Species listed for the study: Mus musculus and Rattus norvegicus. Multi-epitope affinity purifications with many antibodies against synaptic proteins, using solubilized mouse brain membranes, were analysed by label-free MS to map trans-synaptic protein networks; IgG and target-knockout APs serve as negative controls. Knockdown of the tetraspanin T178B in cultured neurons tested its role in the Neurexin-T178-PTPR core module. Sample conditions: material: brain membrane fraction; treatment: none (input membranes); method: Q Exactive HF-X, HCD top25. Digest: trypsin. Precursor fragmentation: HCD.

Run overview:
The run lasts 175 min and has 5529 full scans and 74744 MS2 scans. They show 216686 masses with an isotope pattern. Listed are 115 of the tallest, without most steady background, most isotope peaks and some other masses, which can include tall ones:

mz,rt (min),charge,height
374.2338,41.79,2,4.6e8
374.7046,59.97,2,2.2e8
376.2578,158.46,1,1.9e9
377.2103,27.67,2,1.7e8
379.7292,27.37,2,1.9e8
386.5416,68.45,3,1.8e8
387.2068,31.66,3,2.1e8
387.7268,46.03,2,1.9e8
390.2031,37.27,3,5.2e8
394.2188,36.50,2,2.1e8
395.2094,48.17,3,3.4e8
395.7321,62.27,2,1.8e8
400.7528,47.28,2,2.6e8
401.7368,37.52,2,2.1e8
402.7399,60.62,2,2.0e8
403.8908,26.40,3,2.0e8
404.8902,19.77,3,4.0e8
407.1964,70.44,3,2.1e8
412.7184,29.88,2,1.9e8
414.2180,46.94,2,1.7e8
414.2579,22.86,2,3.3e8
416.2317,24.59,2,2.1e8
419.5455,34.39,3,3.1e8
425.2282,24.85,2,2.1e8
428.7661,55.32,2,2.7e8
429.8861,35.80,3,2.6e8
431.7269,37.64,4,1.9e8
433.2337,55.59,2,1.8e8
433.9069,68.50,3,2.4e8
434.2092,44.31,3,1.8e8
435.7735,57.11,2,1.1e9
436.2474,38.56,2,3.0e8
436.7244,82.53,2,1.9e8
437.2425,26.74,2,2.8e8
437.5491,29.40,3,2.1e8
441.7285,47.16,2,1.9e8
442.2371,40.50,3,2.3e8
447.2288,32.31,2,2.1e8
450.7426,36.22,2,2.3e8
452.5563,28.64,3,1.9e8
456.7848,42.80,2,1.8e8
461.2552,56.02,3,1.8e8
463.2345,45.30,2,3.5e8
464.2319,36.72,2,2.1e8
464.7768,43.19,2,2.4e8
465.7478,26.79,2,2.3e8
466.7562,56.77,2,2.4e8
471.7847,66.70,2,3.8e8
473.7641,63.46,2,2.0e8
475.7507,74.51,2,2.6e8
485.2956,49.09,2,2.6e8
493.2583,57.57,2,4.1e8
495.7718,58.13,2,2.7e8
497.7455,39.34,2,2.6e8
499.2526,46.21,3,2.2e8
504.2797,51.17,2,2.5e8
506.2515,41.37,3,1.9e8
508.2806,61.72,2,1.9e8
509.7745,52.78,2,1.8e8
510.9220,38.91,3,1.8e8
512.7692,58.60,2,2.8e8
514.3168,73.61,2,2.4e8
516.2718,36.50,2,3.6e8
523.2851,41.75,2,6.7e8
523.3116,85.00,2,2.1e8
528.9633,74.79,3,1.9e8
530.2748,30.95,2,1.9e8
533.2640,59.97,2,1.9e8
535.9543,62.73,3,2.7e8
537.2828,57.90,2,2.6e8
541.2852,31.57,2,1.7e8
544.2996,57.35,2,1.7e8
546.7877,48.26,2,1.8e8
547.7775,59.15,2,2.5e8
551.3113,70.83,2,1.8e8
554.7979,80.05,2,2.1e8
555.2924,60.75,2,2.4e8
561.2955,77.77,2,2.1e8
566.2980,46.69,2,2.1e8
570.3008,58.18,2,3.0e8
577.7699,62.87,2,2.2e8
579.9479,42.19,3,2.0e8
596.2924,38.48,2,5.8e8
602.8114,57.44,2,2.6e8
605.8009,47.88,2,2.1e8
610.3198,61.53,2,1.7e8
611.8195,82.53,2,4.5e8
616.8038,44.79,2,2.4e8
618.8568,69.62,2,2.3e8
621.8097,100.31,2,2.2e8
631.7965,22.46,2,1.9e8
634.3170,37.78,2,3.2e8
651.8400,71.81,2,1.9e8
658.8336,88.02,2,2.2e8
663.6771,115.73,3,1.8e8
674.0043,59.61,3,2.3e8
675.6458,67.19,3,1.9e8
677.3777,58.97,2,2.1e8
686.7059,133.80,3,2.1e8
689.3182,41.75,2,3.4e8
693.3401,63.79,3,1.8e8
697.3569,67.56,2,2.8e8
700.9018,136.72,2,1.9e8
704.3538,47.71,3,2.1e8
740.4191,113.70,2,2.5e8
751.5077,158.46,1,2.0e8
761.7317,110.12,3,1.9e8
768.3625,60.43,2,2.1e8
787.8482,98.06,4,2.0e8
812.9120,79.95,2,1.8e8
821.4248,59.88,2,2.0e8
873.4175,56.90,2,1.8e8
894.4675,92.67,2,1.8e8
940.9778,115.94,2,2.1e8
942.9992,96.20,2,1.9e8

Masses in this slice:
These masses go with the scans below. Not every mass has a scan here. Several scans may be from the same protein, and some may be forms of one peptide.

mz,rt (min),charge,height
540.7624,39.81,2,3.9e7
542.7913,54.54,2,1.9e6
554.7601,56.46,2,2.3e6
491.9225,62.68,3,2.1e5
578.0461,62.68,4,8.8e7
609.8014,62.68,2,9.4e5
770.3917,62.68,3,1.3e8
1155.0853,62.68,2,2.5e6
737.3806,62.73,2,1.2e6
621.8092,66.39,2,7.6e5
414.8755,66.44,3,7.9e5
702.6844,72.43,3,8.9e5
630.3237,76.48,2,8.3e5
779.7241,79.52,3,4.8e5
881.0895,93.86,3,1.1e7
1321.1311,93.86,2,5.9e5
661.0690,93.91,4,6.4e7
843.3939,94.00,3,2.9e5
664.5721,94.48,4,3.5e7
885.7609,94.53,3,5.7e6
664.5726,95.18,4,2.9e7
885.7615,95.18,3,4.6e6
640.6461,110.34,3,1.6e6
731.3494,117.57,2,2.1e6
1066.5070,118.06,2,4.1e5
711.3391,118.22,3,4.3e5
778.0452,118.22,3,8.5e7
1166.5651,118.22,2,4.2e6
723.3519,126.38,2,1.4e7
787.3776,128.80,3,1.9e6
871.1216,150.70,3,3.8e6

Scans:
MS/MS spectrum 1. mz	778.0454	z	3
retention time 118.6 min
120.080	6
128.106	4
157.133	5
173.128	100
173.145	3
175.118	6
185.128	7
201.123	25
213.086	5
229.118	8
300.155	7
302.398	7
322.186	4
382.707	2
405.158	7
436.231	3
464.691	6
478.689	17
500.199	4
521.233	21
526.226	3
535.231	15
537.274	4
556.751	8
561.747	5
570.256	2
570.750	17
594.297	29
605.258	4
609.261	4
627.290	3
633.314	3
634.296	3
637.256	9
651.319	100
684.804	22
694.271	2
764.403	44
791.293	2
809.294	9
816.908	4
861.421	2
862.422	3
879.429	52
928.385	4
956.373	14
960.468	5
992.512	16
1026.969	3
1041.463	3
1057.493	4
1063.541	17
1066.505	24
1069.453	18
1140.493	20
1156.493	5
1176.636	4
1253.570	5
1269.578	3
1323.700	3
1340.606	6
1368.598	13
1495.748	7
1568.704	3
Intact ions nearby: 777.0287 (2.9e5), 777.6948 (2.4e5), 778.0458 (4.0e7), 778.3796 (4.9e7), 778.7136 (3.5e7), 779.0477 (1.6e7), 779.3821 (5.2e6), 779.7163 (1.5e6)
Top hit: SIPDGTEHGDFLALDLGGTNFR 99%
Annotation: imm F at 120.080, int. LA-CO at 157.133, a2 at 173.128, y1 at 175.118, int. LA at 185.128, b2 at 201.123, int. PD at 213.086, int. LD at 229.118, int. ALD at 300.155, y2 at 322.186, y7²⁺ at 382.707, y3 at 436.231, int. PDGTE at 500.199, y4 at 537.274, y5 at 594.297, y6-H2O at 633.314, y6-NH3 at 634.296, int. PDGTEH at 637.256, y6 at 651.319, y7 at 764.403, y15²⁺ at 816.908, y8-H2O at 861.421, y8 at 879.429, y18²⁺ at 960.468, y9 at 992.512, y20-H2O²⁺ at 1057.493, y10 at 1063.541, y20²⁺ at 1066.505, b11 at 1156.493, y11 at 1176.636, b12 at 1269.578, y12 at 1323.700, b13 at 1340.606, y14 at 1495.748, b15 at 1568.704

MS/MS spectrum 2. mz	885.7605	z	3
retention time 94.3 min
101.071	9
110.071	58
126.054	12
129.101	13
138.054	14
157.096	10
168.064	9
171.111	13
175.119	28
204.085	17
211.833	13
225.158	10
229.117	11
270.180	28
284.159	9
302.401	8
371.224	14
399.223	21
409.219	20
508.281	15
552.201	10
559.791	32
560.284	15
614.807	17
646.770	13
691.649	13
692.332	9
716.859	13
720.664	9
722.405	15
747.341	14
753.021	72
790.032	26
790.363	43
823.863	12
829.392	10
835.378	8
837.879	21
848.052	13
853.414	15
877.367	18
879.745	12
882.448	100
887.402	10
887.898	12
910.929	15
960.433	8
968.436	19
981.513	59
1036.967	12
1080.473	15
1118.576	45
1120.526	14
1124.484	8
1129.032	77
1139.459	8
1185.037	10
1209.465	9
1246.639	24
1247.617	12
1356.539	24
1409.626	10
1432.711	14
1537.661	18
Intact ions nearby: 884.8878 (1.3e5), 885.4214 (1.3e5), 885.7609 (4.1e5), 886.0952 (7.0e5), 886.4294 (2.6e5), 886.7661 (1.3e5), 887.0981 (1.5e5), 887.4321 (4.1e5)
Top hit: LGVEPSHDDC[Propionamide]VSVQHVC[Carbamidomethyl]TIVSFR 90%
Annotation: imm Q at 101.071, imm H at 110.071, int. GV-CO at 129.101, int. GV at 157.096, b2 at 171.111, y1 at 175.119, int. VE at 229.117, b3 at 270.180, a4 at 371.224, b4 at 399.223, y3 at 409.219, y4 at 508.281, int. PSHDD at 552.201, y9²⁺ at 559.791, y9²⁺ 13C at 560.284, y10-H2O²⁺ at 614.807, b12-H2O²⁺ at 646.770, y12²⁺ at 716.859, y6 at 722.405, b15-NH3²⁺ at 829.392, b8 at 835.378, b15²⁺ at 837.879, y22³⁺ at 848.052, y14²⁺ at 853.414, parent-H2O³⁺ at 879.745, y7 at 882.448, b16²⁺ at 887.402, b16²⁺ 13C at 887.898, y15²⁺ at 910.929, y16²⁺ at 968.436, y8 at 981.513, y17²⁺ at 1036.967, y18²⁺ at 1080.473, y9 at 1118.576, y19-NH3²⁺ at 1120.526, b10 at 1124.484, y19²⁺ at 1129.032, y20-NH3²⁺ at 1185.037, y10 at 1246.639, b13 at 1409.626, y12 at 1432.711, b14 at 1537.661

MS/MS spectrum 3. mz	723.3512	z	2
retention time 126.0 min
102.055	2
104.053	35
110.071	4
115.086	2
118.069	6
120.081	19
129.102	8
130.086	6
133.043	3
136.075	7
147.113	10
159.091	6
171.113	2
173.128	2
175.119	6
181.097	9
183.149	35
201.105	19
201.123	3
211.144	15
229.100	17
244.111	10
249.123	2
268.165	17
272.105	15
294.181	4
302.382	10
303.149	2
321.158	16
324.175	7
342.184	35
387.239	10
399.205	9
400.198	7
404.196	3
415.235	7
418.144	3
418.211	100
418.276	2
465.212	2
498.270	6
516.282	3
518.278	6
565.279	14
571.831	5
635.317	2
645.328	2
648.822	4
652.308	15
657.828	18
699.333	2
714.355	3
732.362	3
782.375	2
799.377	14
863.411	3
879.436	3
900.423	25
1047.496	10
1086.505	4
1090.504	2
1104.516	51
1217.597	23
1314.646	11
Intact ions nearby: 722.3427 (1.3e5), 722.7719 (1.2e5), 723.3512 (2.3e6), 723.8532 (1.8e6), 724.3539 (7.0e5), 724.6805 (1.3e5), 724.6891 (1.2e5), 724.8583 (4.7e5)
Top hit: MPLGFTFSFPC[Propionamide]K 90%
Annotation: imm M at 104.053, imm F at 120.081, y1-H2O at 129.102, y1-NH3 at 130.086, y1 at 147.113, int. LG at 171.113, int. PL-CO at 183.149, a2 at 201.105, int. PL at 211.144, b2 at 229.100, int. PC[Propionamide]-CO at 244.111, int. FT at 249.123, int. PLG at 268.165, int. PC[Propionamide] at 272.105, y2-H2O at 303.149, y2 at 321.158, b3-H2O at 324.175, b3 at 342.184, b4 at 399.205, y3-H2O at 400.198, int. PLGF at 415.235, y3 at 418.211, int. PLGFT at 516.282, y4 at 565.279, y11-H2O²⁺ at 648.822, y5 at 652.308, y11²⁺ at 657.828, y6 at 799.377, b8-H2O at 863.411, y7 at 900.423, y8 at 1047.496, y9-H2O at 1086.505, y9 at 1104.516, y10 at 1217.597, y11 at 1314.646

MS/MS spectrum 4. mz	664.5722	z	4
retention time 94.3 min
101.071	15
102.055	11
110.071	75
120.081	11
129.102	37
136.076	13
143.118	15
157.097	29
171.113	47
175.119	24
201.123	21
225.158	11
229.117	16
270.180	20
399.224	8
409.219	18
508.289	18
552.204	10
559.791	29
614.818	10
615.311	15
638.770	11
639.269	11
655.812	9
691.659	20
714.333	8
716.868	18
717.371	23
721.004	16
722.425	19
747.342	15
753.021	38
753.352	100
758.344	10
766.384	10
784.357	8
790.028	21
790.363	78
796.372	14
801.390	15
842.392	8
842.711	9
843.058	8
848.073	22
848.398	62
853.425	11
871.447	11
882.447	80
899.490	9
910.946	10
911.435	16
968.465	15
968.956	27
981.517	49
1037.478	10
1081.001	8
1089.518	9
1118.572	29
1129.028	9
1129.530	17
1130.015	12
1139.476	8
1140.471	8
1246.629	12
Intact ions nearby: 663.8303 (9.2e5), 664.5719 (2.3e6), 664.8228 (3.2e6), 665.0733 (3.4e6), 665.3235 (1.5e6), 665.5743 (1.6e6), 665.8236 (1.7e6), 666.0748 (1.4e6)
Top hit: no confident match

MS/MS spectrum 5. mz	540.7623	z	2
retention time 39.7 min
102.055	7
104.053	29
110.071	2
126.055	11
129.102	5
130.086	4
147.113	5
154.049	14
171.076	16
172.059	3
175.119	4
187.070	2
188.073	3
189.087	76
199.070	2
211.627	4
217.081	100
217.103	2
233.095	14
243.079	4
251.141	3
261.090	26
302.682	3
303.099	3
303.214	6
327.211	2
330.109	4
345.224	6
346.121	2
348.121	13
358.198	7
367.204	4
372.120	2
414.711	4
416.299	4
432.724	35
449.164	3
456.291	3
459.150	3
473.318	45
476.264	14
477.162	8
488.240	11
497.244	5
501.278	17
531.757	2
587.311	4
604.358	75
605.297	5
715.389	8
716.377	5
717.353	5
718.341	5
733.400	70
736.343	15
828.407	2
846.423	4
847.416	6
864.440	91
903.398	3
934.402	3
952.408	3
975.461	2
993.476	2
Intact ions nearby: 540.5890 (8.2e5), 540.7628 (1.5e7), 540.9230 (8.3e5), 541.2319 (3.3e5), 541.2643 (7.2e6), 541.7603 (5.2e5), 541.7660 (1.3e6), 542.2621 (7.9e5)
Top hit: SEMEMGLRK 99%
Annotation: imm E at 102.055, imm M at 104.053, y1-H2O at 129.102, y1-NH3 at 130.086, y1 at 147.113, a2 at 189.087, b2-H2O at 199.070, b2 at 217.081, int. EM-CO at 233.095, int. EM-H2O at 243.079, int. EM at 261.090, y5²⁺ at 302.682, y2 at 303.214, int. GLR at 327.211, b3-H2O at 330.109, b3 at 348.121, y6-H2O²⁺ at 358.198, y6²⁺ at 367.204, y3 at 416.299, y7²⁺ at 432.724, a4 at 449.164, y4-NH3 at 456.291, b4-H2O at 459.150, y4 at 473.318, b4 at 477.162, y8-H2O²⁺ at 488.240, y8²⁺ at 497.244, parent-H2O²⁺ at 531.757, y5 at 604.358, y6-H2O at 715.389, y6-NH3 at 716.377, y6 at 733.400, y7-H2O at 846.423, y7-NH3 at 847.416, y7 at 864.440, b8 at 934.402, y8 at 993.476

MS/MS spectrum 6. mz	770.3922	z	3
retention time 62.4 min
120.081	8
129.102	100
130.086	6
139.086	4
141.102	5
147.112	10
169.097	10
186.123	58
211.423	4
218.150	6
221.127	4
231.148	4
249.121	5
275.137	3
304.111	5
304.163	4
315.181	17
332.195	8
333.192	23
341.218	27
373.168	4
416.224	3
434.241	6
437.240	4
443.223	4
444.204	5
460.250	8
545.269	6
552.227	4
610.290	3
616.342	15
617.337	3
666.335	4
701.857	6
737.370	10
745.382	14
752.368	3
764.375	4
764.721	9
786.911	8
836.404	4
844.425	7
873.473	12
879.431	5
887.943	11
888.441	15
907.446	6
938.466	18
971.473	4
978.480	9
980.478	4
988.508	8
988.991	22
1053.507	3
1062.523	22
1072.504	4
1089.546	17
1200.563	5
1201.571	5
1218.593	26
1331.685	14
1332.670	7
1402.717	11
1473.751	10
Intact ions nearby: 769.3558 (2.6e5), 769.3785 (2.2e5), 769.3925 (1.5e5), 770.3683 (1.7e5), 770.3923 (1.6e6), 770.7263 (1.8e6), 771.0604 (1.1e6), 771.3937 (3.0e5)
Top hit: GKFTTSDVAAIETDKEGVQNAK 99%
Annotation: imm F at 120.081, y1-H2O at 129.102, y1-NH3 at 130.086, y1 at 147.112, b2-NH3 at 169.097, b2 at 186.123, y2 at 218.150, int. FT-CO at 221.127, int. FT at 249.121, int. TSD at 304.111, b3-H2O at 315.181, y3 at 332.195, b3 at 333.192, int. DKE at 373.168, b4-H2O at 416.224, b4 at 434.241, y8²⁺ at 437.240, y4-NH3 at 443.223, y4 at 460.250, y10²⁺ at 545.269, y6 at 616.342, y6 13C at 617.337, y12²⁺ at 666.335, y13²⁺ at 701.857, y7 at 745.382, parent-H2O³⁺ at 764.375, parent-NH3³⁺ at 764.721, y15²⁺ at 786.911, b8 at 836.404, y16²⁺ at 844.425, y8 at 873.473, y17-NH3²⁺ at 879.431, y17²⁺ at 887.943, y17²⁺ 13C at 888.441, b9 at 907.446, y18²⁺ at 938.466, y9-NH3 at 971.473, b10 at 978.480, b19-H2O²⁺ at 980.478, y9 at 988.508, y19²⁺ at 988.991, y20-H2O²⁺ at 1053.507, y20²⁺ at 1062.523, y10-NH3 at 1072.504, y10 at 1089.546, y11-H2O at 1200.563, y11-NH3 at 1201.571, y11 at 1218.593, y12 at 1331.685, y12 13C at 1332.670, y13 at 1402.717, y14 at 1473.751

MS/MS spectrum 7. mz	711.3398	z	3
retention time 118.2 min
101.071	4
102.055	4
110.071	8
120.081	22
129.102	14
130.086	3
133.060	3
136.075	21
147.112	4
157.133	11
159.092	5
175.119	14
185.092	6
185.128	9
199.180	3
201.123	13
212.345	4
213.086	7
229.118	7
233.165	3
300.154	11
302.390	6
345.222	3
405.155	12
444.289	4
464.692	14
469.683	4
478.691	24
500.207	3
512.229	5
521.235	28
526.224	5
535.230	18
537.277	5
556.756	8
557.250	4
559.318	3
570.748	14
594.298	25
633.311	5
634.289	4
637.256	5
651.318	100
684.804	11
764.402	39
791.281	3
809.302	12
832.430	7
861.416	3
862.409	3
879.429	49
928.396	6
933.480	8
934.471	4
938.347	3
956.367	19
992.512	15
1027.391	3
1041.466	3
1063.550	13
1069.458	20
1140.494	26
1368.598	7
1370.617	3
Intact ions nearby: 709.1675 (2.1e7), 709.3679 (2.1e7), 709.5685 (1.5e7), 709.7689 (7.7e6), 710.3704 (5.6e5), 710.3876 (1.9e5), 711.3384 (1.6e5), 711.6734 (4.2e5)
Relative to scan 1, the neutral mass is about 200.12 Da lighter. The two peak together, so the shorter may have broken off the longer in the ion source. Recurring here: scan 1's y1, y4, y5, y6, y7, y8, y9 and y10. Moved by the same mass: scan 1's b11 to 956.367 (b9 here), b12 to 1069.458 (b10 here), b13 to 1140.494 (b11 here), b15 to 1368.598 (b13 here).
Top hit: PDGTEHGDFLALDLGGTNFR 99%
Annotation: imm E at 102.055, imm H at 110.071, imm F at 120.081, int. LA-CO at 157.133, y1 at 175.119, a2 at 185.092, int. LA at 185.128, int. LD-CO at 201.123, b2 at 213.086, int. LD at 229.118, int. ALD at 300.154, b8²⁺ at 405.155, b9-H2O²⁺ at 469.683, b9²⁺ at 478.691, b10-H2O²⁺ at 526.224, b10²⁺ at 535.230, y4 at 537.277, b11²⁺ at 570.748, y5 at 594.298, y6-H2O at 633.311, y6-NH3 at 634.289, b6 at 637.256, y6 at 651.318, b13²⁺ at 684.804, y7 at 764.402, b8 at 809.302, y8-H2O at 861.416, y8-NH3 at 862.409, y8 at 879.429, b9 at 956.367, y9 at 992.512, a10 at 1041.466, y10 at 1063.550, b10 at 1069.458, b11 at 1140.494, b13 at 1368.598

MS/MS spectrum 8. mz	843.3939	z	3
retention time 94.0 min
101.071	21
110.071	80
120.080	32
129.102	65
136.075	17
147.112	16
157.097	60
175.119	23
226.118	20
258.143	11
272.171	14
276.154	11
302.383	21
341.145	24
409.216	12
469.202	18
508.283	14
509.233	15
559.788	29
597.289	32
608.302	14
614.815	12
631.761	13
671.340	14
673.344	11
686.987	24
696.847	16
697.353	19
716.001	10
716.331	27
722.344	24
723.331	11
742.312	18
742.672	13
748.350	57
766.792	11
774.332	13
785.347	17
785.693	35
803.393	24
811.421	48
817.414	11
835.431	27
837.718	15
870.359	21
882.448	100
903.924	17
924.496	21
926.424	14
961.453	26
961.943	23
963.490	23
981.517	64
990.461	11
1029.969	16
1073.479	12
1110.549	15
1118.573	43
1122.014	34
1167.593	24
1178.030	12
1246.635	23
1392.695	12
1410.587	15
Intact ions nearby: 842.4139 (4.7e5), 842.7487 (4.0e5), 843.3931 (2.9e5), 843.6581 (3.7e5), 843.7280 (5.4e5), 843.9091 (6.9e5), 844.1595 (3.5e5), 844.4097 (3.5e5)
Compared with scan 2, the neutral mass is about 127.10 Da lighter. Recurring here: that scan's y1, y3, y4, y7, y8, y9, y9²⁺ and y10. Shifted by that mass, divided by the ion's charge: that scan's b14 to 1410.587 (b13 here), b15²⁺ to 774.332 (b14²⁺ here).
Top hit: GVEPSHDDC[Carbamidomethyl]VSVQHVC[Carbamidomethyl]TIVSFR 99%
Annotation: imm Q at 101.071, imm H at 110.071, imm F at 120.080, a2 at 129.102, b2 at 157.097, y1 at 175.119, a3 at 258.143, y3 at 409.216, y4 at 508.283, y9²⁺ at 559.788, y10-H2O²⁺ at 614.815, y11²⁺ at 673.344, y19³⁺ at 748.350, b14²⁺ at 774.332, parent-NH3³⁺ at 837.718, y7 at 882.448, y15²⁺ at 903.924, y16²⁺ at 961.453, y16²⁺ 13C at 961.943, y8-H2O at 963.490, y8 at 981.517, y17²⁺ at 1029.969, y18²⁺ at 1073.479, y9 at 1118.573, y19²⁺ at 1122.014, y20-NH3²⁺ at 1178.030, y10 at 1246.635, b13 at 1410.587

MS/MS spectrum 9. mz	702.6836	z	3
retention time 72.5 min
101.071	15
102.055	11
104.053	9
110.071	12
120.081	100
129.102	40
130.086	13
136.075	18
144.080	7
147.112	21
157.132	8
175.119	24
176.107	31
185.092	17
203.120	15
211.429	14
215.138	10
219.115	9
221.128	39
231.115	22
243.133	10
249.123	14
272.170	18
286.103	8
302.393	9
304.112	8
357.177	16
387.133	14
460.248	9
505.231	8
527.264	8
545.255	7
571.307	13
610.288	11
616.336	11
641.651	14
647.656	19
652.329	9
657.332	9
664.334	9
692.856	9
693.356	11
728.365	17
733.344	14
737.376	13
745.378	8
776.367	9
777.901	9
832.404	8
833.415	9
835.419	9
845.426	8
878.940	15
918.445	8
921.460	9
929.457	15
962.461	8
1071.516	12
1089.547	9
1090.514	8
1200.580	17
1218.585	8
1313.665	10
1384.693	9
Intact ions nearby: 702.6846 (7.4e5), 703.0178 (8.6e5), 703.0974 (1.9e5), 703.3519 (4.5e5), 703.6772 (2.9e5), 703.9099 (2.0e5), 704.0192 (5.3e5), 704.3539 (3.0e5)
Top hit: no reliable match

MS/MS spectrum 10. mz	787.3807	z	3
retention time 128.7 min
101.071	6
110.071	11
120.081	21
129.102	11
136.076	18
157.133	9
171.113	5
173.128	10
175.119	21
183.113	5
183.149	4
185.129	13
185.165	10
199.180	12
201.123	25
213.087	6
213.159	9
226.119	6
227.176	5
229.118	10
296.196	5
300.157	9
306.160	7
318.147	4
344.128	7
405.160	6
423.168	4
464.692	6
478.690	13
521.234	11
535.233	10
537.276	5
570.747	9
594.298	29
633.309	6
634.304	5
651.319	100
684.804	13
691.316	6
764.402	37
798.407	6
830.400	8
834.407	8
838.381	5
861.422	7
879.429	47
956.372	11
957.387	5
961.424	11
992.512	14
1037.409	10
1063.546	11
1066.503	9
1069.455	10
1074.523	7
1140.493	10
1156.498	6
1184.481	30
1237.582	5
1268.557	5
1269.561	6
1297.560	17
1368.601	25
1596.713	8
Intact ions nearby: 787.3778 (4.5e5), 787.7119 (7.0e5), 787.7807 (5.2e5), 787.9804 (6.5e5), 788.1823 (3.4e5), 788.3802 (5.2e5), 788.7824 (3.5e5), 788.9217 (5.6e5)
Top hit: unidentified

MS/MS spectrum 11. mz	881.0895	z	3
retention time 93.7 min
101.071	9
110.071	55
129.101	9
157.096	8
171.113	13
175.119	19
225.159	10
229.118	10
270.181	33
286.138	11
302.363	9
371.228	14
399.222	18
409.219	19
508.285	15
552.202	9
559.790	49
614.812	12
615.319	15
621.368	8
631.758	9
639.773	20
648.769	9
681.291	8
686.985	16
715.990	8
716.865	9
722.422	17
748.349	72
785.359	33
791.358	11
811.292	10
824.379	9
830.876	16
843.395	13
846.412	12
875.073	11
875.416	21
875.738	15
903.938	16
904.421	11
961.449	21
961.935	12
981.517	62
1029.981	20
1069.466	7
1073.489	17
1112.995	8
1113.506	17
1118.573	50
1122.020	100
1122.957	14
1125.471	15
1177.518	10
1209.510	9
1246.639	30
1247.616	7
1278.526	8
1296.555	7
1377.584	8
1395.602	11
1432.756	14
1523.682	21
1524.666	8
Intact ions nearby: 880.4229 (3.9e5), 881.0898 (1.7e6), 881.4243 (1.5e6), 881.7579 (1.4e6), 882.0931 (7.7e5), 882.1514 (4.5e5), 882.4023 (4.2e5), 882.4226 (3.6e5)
Compared with scan 2, this peptide measures about 14.01 Da lighter. Shared peaks include that scan's y3, y4, y6, y8, y9, y9²⁺, y10 and y12²⁺. Shifted by that mass, divided by the ion's charge: scan 2's b13 to 1395.602, b15²⁺ to 830.876, y14²⁺ to 846.412, y15²⁺ to 903.938, y16²⁺ to 961.449.
Top hit: LGVEPSHDDC[Carbamidomethyl]VSVQHVC[Carbamidomethyl]TIVSFR 99%
Annotation: imm Q at 101.071, imm H at 110.071, int. GV-CO at 129.101, int. GV at 157.096, b2 at 171.113, y1 at 175.119, int. VE at 229.118, b3 at 270.181, int. GVE at 286.138, a4 at 371.228, b4 at 399.222, y3 at 409.219, y4 at 508.285, int. PSHDD at 552.202, y9²⁺ at 559.790, y10-H2O²⁺ at 614.812, y10-NH3²⁺ at 615.319, y5 at 621.368, b12-H2O²⁺ at 639.773, b12²⁺ at 648.769, y12²⁺ at 716.865, y6 at 722.422, y20³⁺ at 791.358, y21³⁺ at 824.379, b15²⁺ at 830.876, y22³⁺ at 843.395, y14²⁺ at 846.412, parent-H2O³⁺ at 875.073, parent-NH3³⁺ at 875.416, parent-NH3³⁺ 13C at 875.738, y15²⁺ at 903.938, y16²⁺ at 961.449, y16²⁺ 13C at 961.935, y8 at 981.517, y17²⁺ at 1029.981, y18²⁺ at 1073.489, y19-H2O²⁺ at 1112.995, y19-NH3²⁺ at 1113.506, y9 at 1118.573, y19²⁺ at 1122.020, y20-H2O²⁺ at 1177.518, b11 at 1209.510, y10 at 1246.639, b12-H2O at 1278.526, b12 at 1296.555, b13-H2O at 1377.584, b13 at 1395.602, y12 at 1432.756, b14 at 1523.682, b14 13C at 1524.666

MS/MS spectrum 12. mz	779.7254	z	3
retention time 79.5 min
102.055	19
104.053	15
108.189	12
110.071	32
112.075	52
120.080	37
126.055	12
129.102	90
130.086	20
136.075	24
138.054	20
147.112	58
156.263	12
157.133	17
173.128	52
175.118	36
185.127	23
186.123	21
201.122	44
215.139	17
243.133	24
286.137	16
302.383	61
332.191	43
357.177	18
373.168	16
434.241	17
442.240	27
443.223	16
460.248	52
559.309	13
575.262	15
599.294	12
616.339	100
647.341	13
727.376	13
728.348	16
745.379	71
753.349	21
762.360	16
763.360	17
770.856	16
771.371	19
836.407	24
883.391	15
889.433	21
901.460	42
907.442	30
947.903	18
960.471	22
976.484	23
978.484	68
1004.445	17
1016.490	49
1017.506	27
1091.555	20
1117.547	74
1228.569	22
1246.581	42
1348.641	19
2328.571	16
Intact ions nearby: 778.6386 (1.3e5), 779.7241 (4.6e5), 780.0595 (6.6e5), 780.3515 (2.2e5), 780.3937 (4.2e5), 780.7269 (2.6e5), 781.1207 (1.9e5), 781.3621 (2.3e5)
Compared with scan 6, the neutral mass is about 28.00 Da heavier. Recurring here: that scan's b8, b9, b10, y1, y3, y4, y6 and y7. Moved by the same mass: that scan's y8 to 901.460, y9 to 1016.490, y10 to 1117.547, y11 to 1246.581.
Top hit: GKFTTSDVAAIETDK[Formyl]EGVQNAK 90%
Annotation: imm E at 102.055, imm F at 120.080, y1-H2O at 129.102, y1-NH3 at 130.086, y1 at 147.112, int. AI-CO at 157.133, int. AI at 185.127, b2 at 186.123, y2-NH3 at 201.122, int. IE-CO at 215.139, int. IE at 243.133, int. K[Formyl]E at 286.137, y3 at 332.191, int. DVAA at 357.177, int. TDK[Formyl] at 373.168, b4 at 434.241, y8-H2O²⁺ at 442.240, y4-NH3 at 443.223, y4 at 460.248, y5 at 559.309, y6 at 616.339, y7-H2O at 727.376, y7-NH3 at 728.348, y7 at 745.379, b8 at 836.407, b9-H2O at 889.433, y8 at 901.460, b9 at 907.442, b10-H2O at 960.471, b10 at 978.484, y9 at 1016.490, y9 13C at 1017.506, b11 at 1091.555, y10 at 1117.547, y11-H2O at 1228.569, y11 at 1246.581

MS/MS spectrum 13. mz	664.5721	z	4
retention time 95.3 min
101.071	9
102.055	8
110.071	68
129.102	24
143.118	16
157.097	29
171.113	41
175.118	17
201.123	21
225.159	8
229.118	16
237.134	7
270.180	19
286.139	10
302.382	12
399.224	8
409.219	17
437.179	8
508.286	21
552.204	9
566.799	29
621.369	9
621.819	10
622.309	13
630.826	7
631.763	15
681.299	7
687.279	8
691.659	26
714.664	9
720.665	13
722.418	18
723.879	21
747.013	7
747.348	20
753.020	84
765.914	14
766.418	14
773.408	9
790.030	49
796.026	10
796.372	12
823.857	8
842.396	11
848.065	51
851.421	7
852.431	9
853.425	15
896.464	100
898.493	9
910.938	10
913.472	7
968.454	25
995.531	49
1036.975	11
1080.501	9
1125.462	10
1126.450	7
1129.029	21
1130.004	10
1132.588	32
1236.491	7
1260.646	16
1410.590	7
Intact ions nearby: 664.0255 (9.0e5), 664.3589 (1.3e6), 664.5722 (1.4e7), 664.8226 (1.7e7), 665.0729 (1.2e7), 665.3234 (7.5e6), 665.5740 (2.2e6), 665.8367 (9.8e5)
The same neutral mass as scan 2, in a different charge state. A modification may sit on another residue here, which would move the fragments between the two sites. The peaks in common include that scan's y4, y6, y14²⁺, y15²⁺, y16²⁺, y17²⁺, y19²⁺ and y22³⁺.
Top hit: LGVEPSHDDC[Carbamidomethyl]VSVQHVC[Propionamide]TIVSFR 90%
Annotation: imm Q at 101.071, imm E at 102.055, imm H at 110.071, int. GV-CO at 129.102, a2 at 143.118, int. GV at 157.097, b2 at 171.113, y1 at 175.118, int. VE-CO at 201.123, int. VE at 229.118, int. HV at 237.134, b3 at 270.180, int. GVE at 286.139, b4 at 399.224, y3 at 409.219, int. PSHD at 437.179, y4 at 508.286, int. PSHDD at 552.204, y9²⁺ at 566.799, y5 at 621.369, y10-H2O²⁺ at 621.819, y10-NH3²⁺ at 622.309, y10²⁺ at 630.826, y17³⁺ at 691.659, y18³⁺ at 720.665, y6 at 722.418, y12²⁺ at 723.879, y19³⁺ at 753.020, y13²⁺ at 773.408, y20³⁺ at 796.026, y20³⁺ 13C at 796.372, y22³⁺ at 848.065, y14²⁺ at 853.425, y7 at 896.464, y15²⁺ at 910.938, y16²⁺ at 968.454, y8 at 995.531, y17²⁺ at 1036.975, y18²⁺ at 1080.501, y19²⁺ at 1129.029, y9 at 1132.588, y10 at 1260.646

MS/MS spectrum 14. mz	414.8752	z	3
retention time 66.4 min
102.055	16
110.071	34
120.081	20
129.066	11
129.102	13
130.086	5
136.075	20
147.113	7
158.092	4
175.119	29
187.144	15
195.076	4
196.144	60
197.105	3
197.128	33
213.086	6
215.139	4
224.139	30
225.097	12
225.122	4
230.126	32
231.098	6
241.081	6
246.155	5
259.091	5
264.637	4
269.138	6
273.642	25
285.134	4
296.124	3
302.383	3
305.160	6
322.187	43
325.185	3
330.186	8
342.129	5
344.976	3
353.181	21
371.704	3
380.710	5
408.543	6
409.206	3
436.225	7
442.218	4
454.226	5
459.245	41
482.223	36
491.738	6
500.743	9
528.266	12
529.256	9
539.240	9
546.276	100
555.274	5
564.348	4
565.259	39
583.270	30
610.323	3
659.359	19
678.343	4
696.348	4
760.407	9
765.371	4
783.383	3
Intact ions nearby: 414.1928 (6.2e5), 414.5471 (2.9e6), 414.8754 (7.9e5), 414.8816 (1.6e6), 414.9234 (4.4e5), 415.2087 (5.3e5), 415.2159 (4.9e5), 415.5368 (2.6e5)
Top hit: [Gln->pyro-Glu]-QIEETLSHFR 99%
Annotation: imm E at 102.055, imm H at 110.071, imm F at 120.081, y1-NH3 at 158.092, y1 at 175.119, int. TL-CO at 187.144, int. SH-CO at 197.105, a2 at 197.128, int. ET-H2O at 213.086, int. TL at 215.139, int. SH at 225.097, b2 at 225.122, y3²⁺ at 230.126, int. ET at 231.098, int. EE-H2O at 241.081, int. EE at 259.091, y4-H2O²⁺ at 264.637, y4²⁺ at 273.642, int. HF at 285.134, y2-NH3 at 305.160, y2 at 322.187, y5²⁺ at 330.186, y6-H2O²⁺ at 371.704, y6²⁺ at 380.710, y7-H2O²⁺ at 436.225, y3-NH3 at 442.218, y3 at 459.245, y8-H2O²⁺ at 500.743, y4-H2O at 528.266, y4-NH3 at 529.256, y4 at 546.276, y5 at 659.359, y6 at 760.407

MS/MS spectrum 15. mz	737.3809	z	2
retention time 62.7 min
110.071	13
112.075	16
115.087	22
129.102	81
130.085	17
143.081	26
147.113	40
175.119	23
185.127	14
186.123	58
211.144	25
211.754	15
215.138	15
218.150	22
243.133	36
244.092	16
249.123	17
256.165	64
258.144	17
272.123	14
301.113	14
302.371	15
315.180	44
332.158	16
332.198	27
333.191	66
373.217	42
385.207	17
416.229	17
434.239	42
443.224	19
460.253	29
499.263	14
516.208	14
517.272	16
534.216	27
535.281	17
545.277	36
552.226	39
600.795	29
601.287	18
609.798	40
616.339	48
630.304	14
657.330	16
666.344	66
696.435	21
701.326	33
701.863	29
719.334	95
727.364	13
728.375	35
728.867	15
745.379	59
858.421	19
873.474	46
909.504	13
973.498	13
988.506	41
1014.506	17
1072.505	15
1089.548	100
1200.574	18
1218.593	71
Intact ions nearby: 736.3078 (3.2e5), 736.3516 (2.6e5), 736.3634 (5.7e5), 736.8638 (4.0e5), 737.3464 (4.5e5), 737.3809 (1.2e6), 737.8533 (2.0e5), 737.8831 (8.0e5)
Compared with scan 6, this peptide measures about 835.41 Da lighter. Shared peaks include scan 6's y7, y8, y9, y10, y10²⁺, y11, y12²⁺ and y13²⁺.
Top hit: AAIETDKEGVQNAK 99%
Annotation: a2 at 115.087, y1-H2O at 129.102, y1-NH3 at 130.085, b2 at 143.081, y1 at 147.113, int. AI at 185.127, int. IE-CO at 215.138, y2 at 218.150, int. IE at 243.133, b3 at 256.165, int. KE at 258.144, y3 at 332.198, b4 at 385.207, y4-NH3 at 443.224, y4 at 460.253, y10²⁺ at 545.277, y11-H2O²⁺ at 600.795, b6 at 601.287, y11²⁺ at 609.798, y6 at 616.339, y12-H2O²⁺ at 657.330, y12²⁺ at 666.344, y13²⁺ at 701.863, y7-H2O at 727.364, parent-H2O²⁺ at 728.375, parent-NH3²⁺ at 728.867, y7 at 745.379, b8 at 858.421, y8 at 873.474, y9 at 988.506, b10 at 1014.506, y10 at 1089.548, y11-H2O at 1200.574, y11 at 1218.593

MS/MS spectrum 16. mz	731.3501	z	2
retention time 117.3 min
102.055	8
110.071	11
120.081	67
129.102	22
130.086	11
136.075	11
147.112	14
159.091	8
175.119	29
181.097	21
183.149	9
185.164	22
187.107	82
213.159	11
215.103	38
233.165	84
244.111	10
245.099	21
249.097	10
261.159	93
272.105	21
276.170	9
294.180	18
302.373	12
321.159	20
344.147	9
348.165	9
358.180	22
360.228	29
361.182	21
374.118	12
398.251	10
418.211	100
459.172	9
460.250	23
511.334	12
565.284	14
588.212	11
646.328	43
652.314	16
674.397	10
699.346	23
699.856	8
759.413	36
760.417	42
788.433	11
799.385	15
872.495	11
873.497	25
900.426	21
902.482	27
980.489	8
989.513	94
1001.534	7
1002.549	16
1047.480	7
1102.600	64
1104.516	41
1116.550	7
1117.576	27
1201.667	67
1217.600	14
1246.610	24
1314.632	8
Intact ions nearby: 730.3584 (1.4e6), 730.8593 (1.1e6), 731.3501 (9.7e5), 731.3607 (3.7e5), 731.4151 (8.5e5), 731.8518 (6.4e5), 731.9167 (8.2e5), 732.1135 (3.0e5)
Relative to scan 3, the neutral mass is about 16.00 Da heavier. Recurring here: scan 3's y4, y5, y6, y7, y8, y9, y10 and y11. Moved by the same mass: scan 3's b2 to 245.099, b3 to 358.180.
Top hit: M[Oxidation]PLGFTFSFPC[Propionamide]K 85%
Annotation: imm F at 120.081, y1-H2O at 129.102, y1-NH3 at 130.086, y1 at 147.112, b2-CH4SO at 181.097, b2 at 245.099, b3-CH4SO at 294.180, y2 at 321.159, b3 at 358.180, y3 at 418.211, y4 at 565.284, y5 at 652.314, parent-CH4SO²⁺ at 699.346, parent-CH4SO²⁺ 13C at 699.856, y6 at 799.385, y7 at 900.426, b9-CH4SO at 980.489, y8 at 1047.480, y9 at 1104.516, y10 at 1217.600, y11 at 1314.632

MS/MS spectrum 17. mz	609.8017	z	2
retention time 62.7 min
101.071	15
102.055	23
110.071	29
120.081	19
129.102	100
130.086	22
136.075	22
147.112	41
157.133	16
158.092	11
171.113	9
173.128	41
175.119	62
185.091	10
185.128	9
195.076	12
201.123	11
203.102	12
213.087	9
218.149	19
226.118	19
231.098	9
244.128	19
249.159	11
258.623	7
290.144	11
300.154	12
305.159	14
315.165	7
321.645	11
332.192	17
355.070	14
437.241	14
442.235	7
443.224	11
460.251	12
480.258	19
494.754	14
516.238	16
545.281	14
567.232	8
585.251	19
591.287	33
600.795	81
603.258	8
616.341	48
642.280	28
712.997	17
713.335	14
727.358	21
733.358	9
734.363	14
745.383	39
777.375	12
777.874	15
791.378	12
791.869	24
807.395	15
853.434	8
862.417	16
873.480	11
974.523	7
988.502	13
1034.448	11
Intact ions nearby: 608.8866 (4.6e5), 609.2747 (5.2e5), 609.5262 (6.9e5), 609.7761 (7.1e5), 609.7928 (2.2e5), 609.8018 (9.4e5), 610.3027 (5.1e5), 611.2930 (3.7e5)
Relative to scan 15, this peptide measures about 255.16 Da lighter. Shared peaks include scan 15's y2, y3, y4, y6, y7, y8, y9 and y10²⁺. Shifted by that mass: that scan's b8 to 603.258 (b5 here).
Top hit: ETDKEGVQNAK 99%
Annotation: imm Q at 101.071, a1 at 102.055, y1-H2O at 129.102, y1-NH3 at 130.086, y1 at 147.112, y2-NH3 at 201.123, a2 at 203.102, b2-H2O at 213.087, y2 at 218.149, b2 at 231.098, int. DK at 244.128, y3-NH3 at 315.165, y3 at 332.192, y8²⁺ at 437.241, y4-H2O at 442.235, y4-NH3 at 443.224, y4 at 460.251, y9²⁺ at 494.754, y10²⁺ at 545.281, b5-H2O at 585.251, parent-H2O²⁺ at 600.795, b5 at 603.258, y6 at 616.341, y7 at 745.383, y8 at 873.480, y9 at 988.502

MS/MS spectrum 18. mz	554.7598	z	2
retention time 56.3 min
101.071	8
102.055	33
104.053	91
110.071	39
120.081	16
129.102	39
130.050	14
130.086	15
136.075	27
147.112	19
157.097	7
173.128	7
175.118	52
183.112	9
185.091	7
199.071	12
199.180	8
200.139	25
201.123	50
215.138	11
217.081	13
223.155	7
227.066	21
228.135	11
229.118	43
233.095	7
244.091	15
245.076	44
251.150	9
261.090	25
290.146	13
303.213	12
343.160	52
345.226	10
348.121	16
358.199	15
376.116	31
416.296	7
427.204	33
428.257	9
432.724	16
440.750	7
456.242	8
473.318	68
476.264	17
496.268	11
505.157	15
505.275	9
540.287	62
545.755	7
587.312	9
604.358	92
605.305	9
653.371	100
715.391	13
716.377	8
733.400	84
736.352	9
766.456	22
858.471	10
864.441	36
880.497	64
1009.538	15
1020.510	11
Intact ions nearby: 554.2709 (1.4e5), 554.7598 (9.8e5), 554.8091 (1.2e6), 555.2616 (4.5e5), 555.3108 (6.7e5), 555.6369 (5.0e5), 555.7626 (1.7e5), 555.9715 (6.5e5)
Relative to scan 5, this peptide measures about 28.00 Da heavier. Recurring here: scan 5's y1, y2, y3, y4, y5, y6, y7 and y7²⁺. Shifted by that mass: scan 5's b2 to 245.076, b3 to 376.116, b4 to 505.157.
Top hit: [Formyl]-SEMEMGLRK 80% / S[Formyl]EMEMGLRK 5%
The peaks do not settle the modification site.
Annotation (top candidate): imm E at 102.055, imm M at 104.053, y1-H2O at 129.102, y1-NH3 at 130.086, y1 at 147.112, a2 at 217.081, b2-H2O at 227.066, b2 at 245.076, y2 at 303.213, a3 at 348.121, y6-H2O²⁺ at 358.199, b3 at 376.116, y3 at 416.296, y7²⁺ at 432.724, y4 at 473.318, b4 at 505.157, parent-H2O²⁺ at 545.755, y5 at 604.358, y6-H2O at 715.391, y6-NH3 at 716.377, y6 at 733.400, y7 at 864.441

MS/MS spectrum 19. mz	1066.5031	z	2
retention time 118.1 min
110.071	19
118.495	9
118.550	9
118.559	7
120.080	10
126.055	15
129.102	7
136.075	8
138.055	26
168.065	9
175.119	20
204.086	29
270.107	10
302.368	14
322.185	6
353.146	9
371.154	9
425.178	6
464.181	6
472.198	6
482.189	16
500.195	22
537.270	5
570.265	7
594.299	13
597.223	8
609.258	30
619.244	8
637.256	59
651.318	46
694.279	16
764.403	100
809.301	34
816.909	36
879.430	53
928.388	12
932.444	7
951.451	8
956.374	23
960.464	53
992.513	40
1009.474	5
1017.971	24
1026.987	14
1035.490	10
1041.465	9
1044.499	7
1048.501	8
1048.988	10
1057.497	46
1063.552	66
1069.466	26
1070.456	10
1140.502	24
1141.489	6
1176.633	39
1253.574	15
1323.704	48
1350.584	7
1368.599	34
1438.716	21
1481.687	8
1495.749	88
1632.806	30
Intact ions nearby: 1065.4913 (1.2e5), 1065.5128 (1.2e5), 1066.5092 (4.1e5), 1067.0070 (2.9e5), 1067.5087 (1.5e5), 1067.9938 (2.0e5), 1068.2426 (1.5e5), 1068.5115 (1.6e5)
Same neutral mass as scan 7, at another charge and at about the same time. The peaks in common include that scan's y1, y4, y5, y6, y7, y8, y9 and y10.
Top hit: PDGTEHGDFLALDLGGTNFR 99%
Annotation: imm H at 110.071, imm F at 120.080, y1 at 175.119, b3 at 270.107, y2 at 322.185, b4-H2O at 353.146, b4 at 371.154, int. GTEH at 425.178, a5 at 472.198, b5-H2O at 482.189, b5 at 500.195, y4 at 537.270, y5 at 594.299, a6 at 609.258, b6-H2O at 619.244, b6 at 637.256, y6 at 651.318, b7 at 694.279, y7 at 764.403, b8 at 809.301, y15²⁺ at 816.909, y8 at 879.430, a9 at 928.388, y18-H2O²⁺ at 951.451, b9 at 956.374, y18²⁺ at 960.464, y9 at 992.513, y19-NH3²⁺ at 1009.474, y19²⁺ at 1017.971, a10 at 1041.465, parent-H2O²⁺ at 1057.497, y10 at 1063.552, b10 at 1069.466, b10 13C at 1070.456, b11 at 1140.502, b11 13C at 1141.489, y11 at 1176.633, b12 at 1253.574, y12 at 1323.704, b13-H2O at 1350.584, b13 at 1368.599, y13 at 1438.716, b14 at 1481.687, y14 at 1495.749, y15 at 1632.806

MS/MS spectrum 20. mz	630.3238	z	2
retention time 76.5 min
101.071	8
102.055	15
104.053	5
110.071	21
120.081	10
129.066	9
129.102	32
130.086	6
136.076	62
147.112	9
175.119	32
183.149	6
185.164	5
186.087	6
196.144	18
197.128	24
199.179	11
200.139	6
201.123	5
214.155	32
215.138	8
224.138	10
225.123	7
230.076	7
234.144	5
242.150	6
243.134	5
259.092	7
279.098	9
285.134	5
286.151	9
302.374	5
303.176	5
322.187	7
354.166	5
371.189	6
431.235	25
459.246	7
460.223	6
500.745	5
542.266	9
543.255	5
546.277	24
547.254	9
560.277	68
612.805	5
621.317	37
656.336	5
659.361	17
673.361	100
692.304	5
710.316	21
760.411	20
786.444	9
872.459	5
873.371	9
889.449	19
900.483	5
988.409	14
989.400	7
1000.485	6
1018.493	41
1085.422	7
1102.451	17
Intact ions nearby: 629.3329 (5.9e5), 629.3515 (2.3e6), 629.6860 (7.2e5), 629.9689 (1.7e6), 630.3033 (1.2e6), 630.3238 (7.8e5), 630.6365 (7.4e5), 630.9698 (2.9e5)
Relative to scan 14, the neutral mass is about 17.03 Da heavier. The peaks in common include scan 14's y1, y2, y3, y4, y5 and y6. Shifted by that mass: scan 14's b2 to 242.150.
Top hit: QIEETLSHFR 99%
Annotation: a1 at 101.071, imm E at 102.055, imm H at 110.071, imm F at 120.081, y1 at 175.119, a2 at 214.155, b2-H2O at 224.138, b2-NH3 at 225.123, b2 at 242.150, y2 at 322.187, b3-NH3 at 354.166, b3 at 371.189, y3 at 459.246, y8-H2O²⁺ at 500.745, y4 at 546.277, parent-H2O²⁺ at 621.317, y5 at 659.361, y6 at 760.411, y7 at 889.449, y8-H2O at 1000.485, y8 at 1018.493
Probable co-eluting peptide: KMEASYYDNIIEQQR (3+), giving y2 at 303.176, y3 at 431.235, b4 at 460.223, b5 at 547.254, y4 at 560.277, y5 at 673.361, b6 at 710.316, y6 at 786.444, b7 at 873.371, y7 at 900.483, b8 at 988.409, b9 at 1102.451

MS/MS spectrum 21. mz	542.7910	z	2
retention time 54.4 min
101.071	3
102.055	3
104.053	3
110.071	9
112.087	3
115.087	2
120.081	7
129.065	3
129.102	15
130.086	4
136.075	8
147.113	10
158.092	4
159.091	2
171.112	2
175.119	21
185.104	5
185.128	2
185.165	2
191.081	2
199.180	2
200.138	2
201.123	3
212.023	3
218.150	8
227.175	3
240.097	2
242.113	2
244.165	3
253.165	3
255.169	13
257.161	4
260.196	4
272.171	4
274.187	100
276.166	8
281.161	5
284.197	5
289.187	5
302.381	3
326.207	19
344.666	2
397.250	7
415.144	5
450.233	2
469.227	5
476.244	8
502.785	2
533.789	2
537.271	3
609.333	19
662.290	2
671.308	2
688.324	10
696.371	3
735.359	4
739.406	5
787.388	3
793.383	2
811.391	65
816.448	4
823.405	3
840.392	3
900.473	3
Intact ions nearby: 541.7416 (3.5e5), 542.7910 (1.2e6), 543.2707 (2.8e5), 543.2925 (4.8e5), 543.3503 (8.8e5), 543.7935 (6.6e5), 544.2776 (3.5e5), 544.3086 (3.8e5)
Top hit: [Formyl]-RLVPDSDVR 85%
Annotation: imm R-NH3 at 112.087, y1-NH3 at 158.092, y1 at 175.119, b1 at 185.104, y2-NH3 at 257.161, y2 at 274.187, b2-NH3 at 281.161, y6²⁺ at 344.666, b3 at 397.250, int. PDSD at 415.144, y4 at 476.244, parent-H2O²⁺ at 533.789, b5 at 609.333, y6 at 688.324, b6 at 696.371, y7 at 787.388, b7-H2O at 793.383, b7 at 811.391, y8 at 900.473

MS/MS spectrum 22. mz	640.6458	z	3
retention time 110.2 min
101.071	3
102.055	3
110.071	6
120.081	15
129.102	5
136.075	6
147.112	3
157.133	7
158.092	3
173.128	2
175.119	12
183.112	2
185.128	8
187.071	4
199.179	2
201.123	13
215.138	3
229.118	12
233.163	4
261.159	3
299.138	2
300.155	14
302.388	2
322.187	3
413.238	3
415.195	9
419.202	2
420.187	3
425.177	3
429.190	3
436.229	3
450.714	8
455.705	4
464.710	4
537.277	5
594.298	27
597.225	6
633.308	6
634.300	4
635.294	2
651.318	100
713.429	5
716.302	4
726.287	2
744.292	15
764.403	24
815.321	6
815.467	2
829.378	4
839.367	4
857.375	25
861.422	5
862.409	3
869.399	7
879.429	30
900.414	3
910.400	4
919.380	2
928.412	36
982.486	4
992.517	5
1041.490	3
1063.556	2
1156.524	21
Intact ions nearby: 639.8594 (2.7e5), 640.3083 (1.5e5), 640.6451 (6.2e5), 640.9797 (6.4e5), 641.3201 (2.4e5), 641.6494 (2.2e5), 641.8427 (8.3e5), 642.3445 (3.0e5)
Against scan 19, the neutral mass is about 212.08 Da lighter. Shared peaks include scan 19's y2, y4, y5, y6, y7, y8, y9 and y10. Moved by the same mass: that scan's b6 to 425.177 (b4 here), b8 to 597.225 (b6 here), b9 to 744.292 (b7 here), b10 to 857.375 (b8 here), b11 to 928.412 (b9 here).
Top hit: GTEHGDFLALDLGGTNFR 99%
Annotation: imm E at 102.055, imm H at 110.071, imm F at 120.081, int. LA-CO at 157.133, y1-NH3 at 158.092, y1 at 175.119, int. LA at 185.128, int. LD-CO at 201.123, int. LD at 229.118, int. FL-CO at 233.163, int. FL at 261.159, int. ALD at 300.155, y2 at 322.187, int. LALD at 413.238, y3-NH3 at 419.202, b8-H2O²⁺ at 420.187, b4 at 425.177, b8²⁺ at 429.190, y3 at 436.229, b9-H2O²⁺ at 455.705, b9²⁺ at 464.710, y4 at 537.277, y5 at 594.298, b6 at 597.225, y6-H2O at 633.308, y6 at 651.318, a7 at 716.302, b7-H2O at 726.287, b7 at 744.292, y7 at 764.403, a8 at 829.378, b8-H2O at 839.367, b8 at 857.375, y8-H2O at 861.422, y8-NH3 at 862.409, y8 at 879.429, a9 at 900.414, b9-H2O at 910.400, b9 at 928.412, y9 at 992.517, b10 at 1041.490, y10 at 1063.556, b11 at 1156.524

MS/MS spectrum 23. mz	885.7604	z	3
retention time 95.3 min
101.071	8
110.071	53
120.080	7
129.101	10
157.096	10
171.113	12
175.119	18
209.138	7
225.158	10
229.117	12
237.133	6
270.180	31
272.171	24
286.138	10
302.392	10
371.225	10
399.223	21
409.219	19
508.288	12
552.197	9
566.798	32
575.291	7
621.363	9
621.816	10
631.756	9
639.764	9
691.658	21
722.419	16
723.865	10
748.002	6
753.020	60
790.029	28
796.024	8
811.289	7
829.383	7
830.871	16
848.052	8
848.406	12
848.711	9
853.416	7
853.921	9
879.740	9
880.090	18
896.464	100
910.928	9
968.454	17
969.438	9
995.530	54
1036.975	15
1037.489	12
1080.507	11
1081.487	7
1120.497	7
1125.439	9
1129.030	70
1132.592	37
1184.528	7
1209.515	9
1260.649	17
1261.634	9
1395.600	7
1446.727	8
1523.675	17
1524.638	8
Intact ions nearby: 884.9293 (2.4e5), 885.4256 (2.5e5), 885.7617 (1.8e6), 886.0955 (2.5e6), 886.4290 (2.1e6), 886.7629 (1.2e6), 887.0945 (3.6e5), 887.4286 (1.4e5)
The same neutral mass as scan 13, at another charge and at about the same time. Recurring here: that scan's y10, y14²⁺, y16²⁺, y17²⁺, y18²⁺, y19²⁺, y20³⁺ and y22³⁺.
Top hit: LGVEPSHDDC[Carbamidomethyl]VSVQHVC[Propionamide]TIVSFR 90%
Annotation: imm Q at 101.071, imm H at 110.071, imm F at 120.080, int. GV-CO at 129.101, int. GV at 157.096, b2 at 171.113, y1 at 175.119, int. HV-CO at 209.138, int. VE at 229.117, int. HV at 237.133, b3 at 270.180, int. GVE at 286.138, a4 at 371.225, b4 at 399.223, y3 at 409.219, y4 at 508.288, int. PSHDD at 552.197, y9²⁺ at 566.798, y5 at 621.363, y10-H2O²⁺ at 621.816, b12-H2O²⁺ at 639.764, y6 at 722.419, y20³⁺ at 796.024, b15²⁺ at 830.871, y22³⁺ at 848.052, y14²⁺ at 853.416, y14²⁺ 13C at 853.921, parent-NH3³⁺ at 880.090, y7 at 896.464, y16²⁺ at 968.454, y8 at 995.530, y17²⁺ at 1036.975, y17²⁺ 13C at 1037.489, y18²⁺ at 1080.507, y19²⁺ at 1129.030, y9 at 1132.592, y20-H2O²⁺ at 1184.528, b11 at 1209.515, y10 at 1260.649, y10 13C at 1261.634, b13 at 1395.600, b14 at 1523.675

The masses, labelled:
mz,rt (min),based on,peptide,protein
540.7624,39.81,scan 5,SEMEMGLRK,Hk1
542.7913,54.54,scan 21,[Formyl]-RLVPDSDVR,Hk1
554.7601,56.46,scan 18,[Formyl]-SEMEMGLRK (site uncertain),Hk1
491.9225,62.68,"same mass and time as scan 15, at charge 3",AAIETDKEGVQNAK,Hk1
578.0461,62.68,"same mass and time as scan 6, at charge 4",GKFTTSDVAAIETDKEGVQNAK,Hk1
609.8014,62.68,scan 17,ETDKEGVQNAK,Hk1
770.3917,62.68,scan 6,GKFTTSDVAAIETDKEGVQNAK,Hk1
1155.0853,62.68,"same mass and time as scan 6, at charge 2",GKFTTSDVAAIETDKEGVQNAK,Hk1
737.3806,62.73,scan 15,AAIETDKEGVQNAK,Hk1
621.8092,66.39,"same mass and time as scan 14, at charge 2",[Gln->pyro-Glu]-QIEETLSHFR,Hk1
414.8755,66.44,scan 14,[Gln->pyro-Glu]-QIEETLSHFR,Hk1
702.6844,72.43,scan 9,not assigned,-
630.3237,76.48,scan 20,QIEETLSHFR,Hk1
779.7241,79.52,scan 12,GKFTTSDVAAIETDK[Formyl]EGVQNAK,Hk1
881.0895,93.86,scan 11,LGVEPSHDDC[Carbamidomethyl]VSVQHVC[Carbamidomethyl]TIVSFR,Hk1
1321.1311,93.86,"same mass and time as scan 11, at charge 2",LGVEPSHDDC[Carbamidomethyl]VSVQHVC[Carbamidomethyl]TIVSFR,Hk1
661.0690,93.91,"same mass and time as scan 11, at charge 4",LGVEPSHDDC[Carbamidomethyl]VSVQHVC[Carbamidomethyl]TIVSFR,Hk1
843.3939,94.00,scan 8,GVEPSHDDC[Carbamidomethyl]VSVQHVC[Carbamidomethyl]TIVSFR,Hk1
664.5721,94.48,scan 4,not assigned,-
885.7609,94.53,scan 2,LGVEPSHDDC[Propionamide]VSVQHVC[Carbamidomethyl]TIVSFR,Hk1
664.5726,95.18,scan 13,LGVEPSHDDC[Carbamidomethyl]VSVQHVC[Propionamide]TIVSFR,Hk1
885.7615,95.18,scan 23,LGVEPSHDDC[Carbamidomethyl]VSVQHVC[Propionamide]TIVSFR,Hk1
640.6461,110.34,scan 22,GTEHGDFLALDLGGTNFR,Hk1
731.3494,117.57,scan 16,M[Oxidation]PLGFTFSFPC[Propionamide]K,Hk1
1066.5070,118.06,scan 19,PDGTEHGDFLALDLGGTNFR,Hk1
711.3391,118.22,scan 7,PDGTEHGDFLALDLGGTNFR,Hk1
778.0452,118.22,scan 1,SIPDGTEHGDFLALDLGGTNFR,Hk1
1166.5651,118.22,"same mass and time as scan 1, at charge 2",SIPDGTEHGDFLALDLGGTNFR,Hk1
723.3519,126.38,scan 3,MPLGFTFSFPC[Propionamide]K,Hk1
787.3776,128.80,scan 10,not assigned,-
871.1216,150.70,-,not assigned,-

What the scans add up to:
- Scans 1, 2, 3, 5, 6, 7, 8, 11, 12, 13, 14, 15, 16, 17, 18, 19, 20, 21, 22 and 23: 12 peptides of Hexokinase-1 (Hk1, P17710). These scans cover residues 388-409, 415-437, 489-497, 525-534, 549-557, 574-595 and 652-663 of its 974 residues.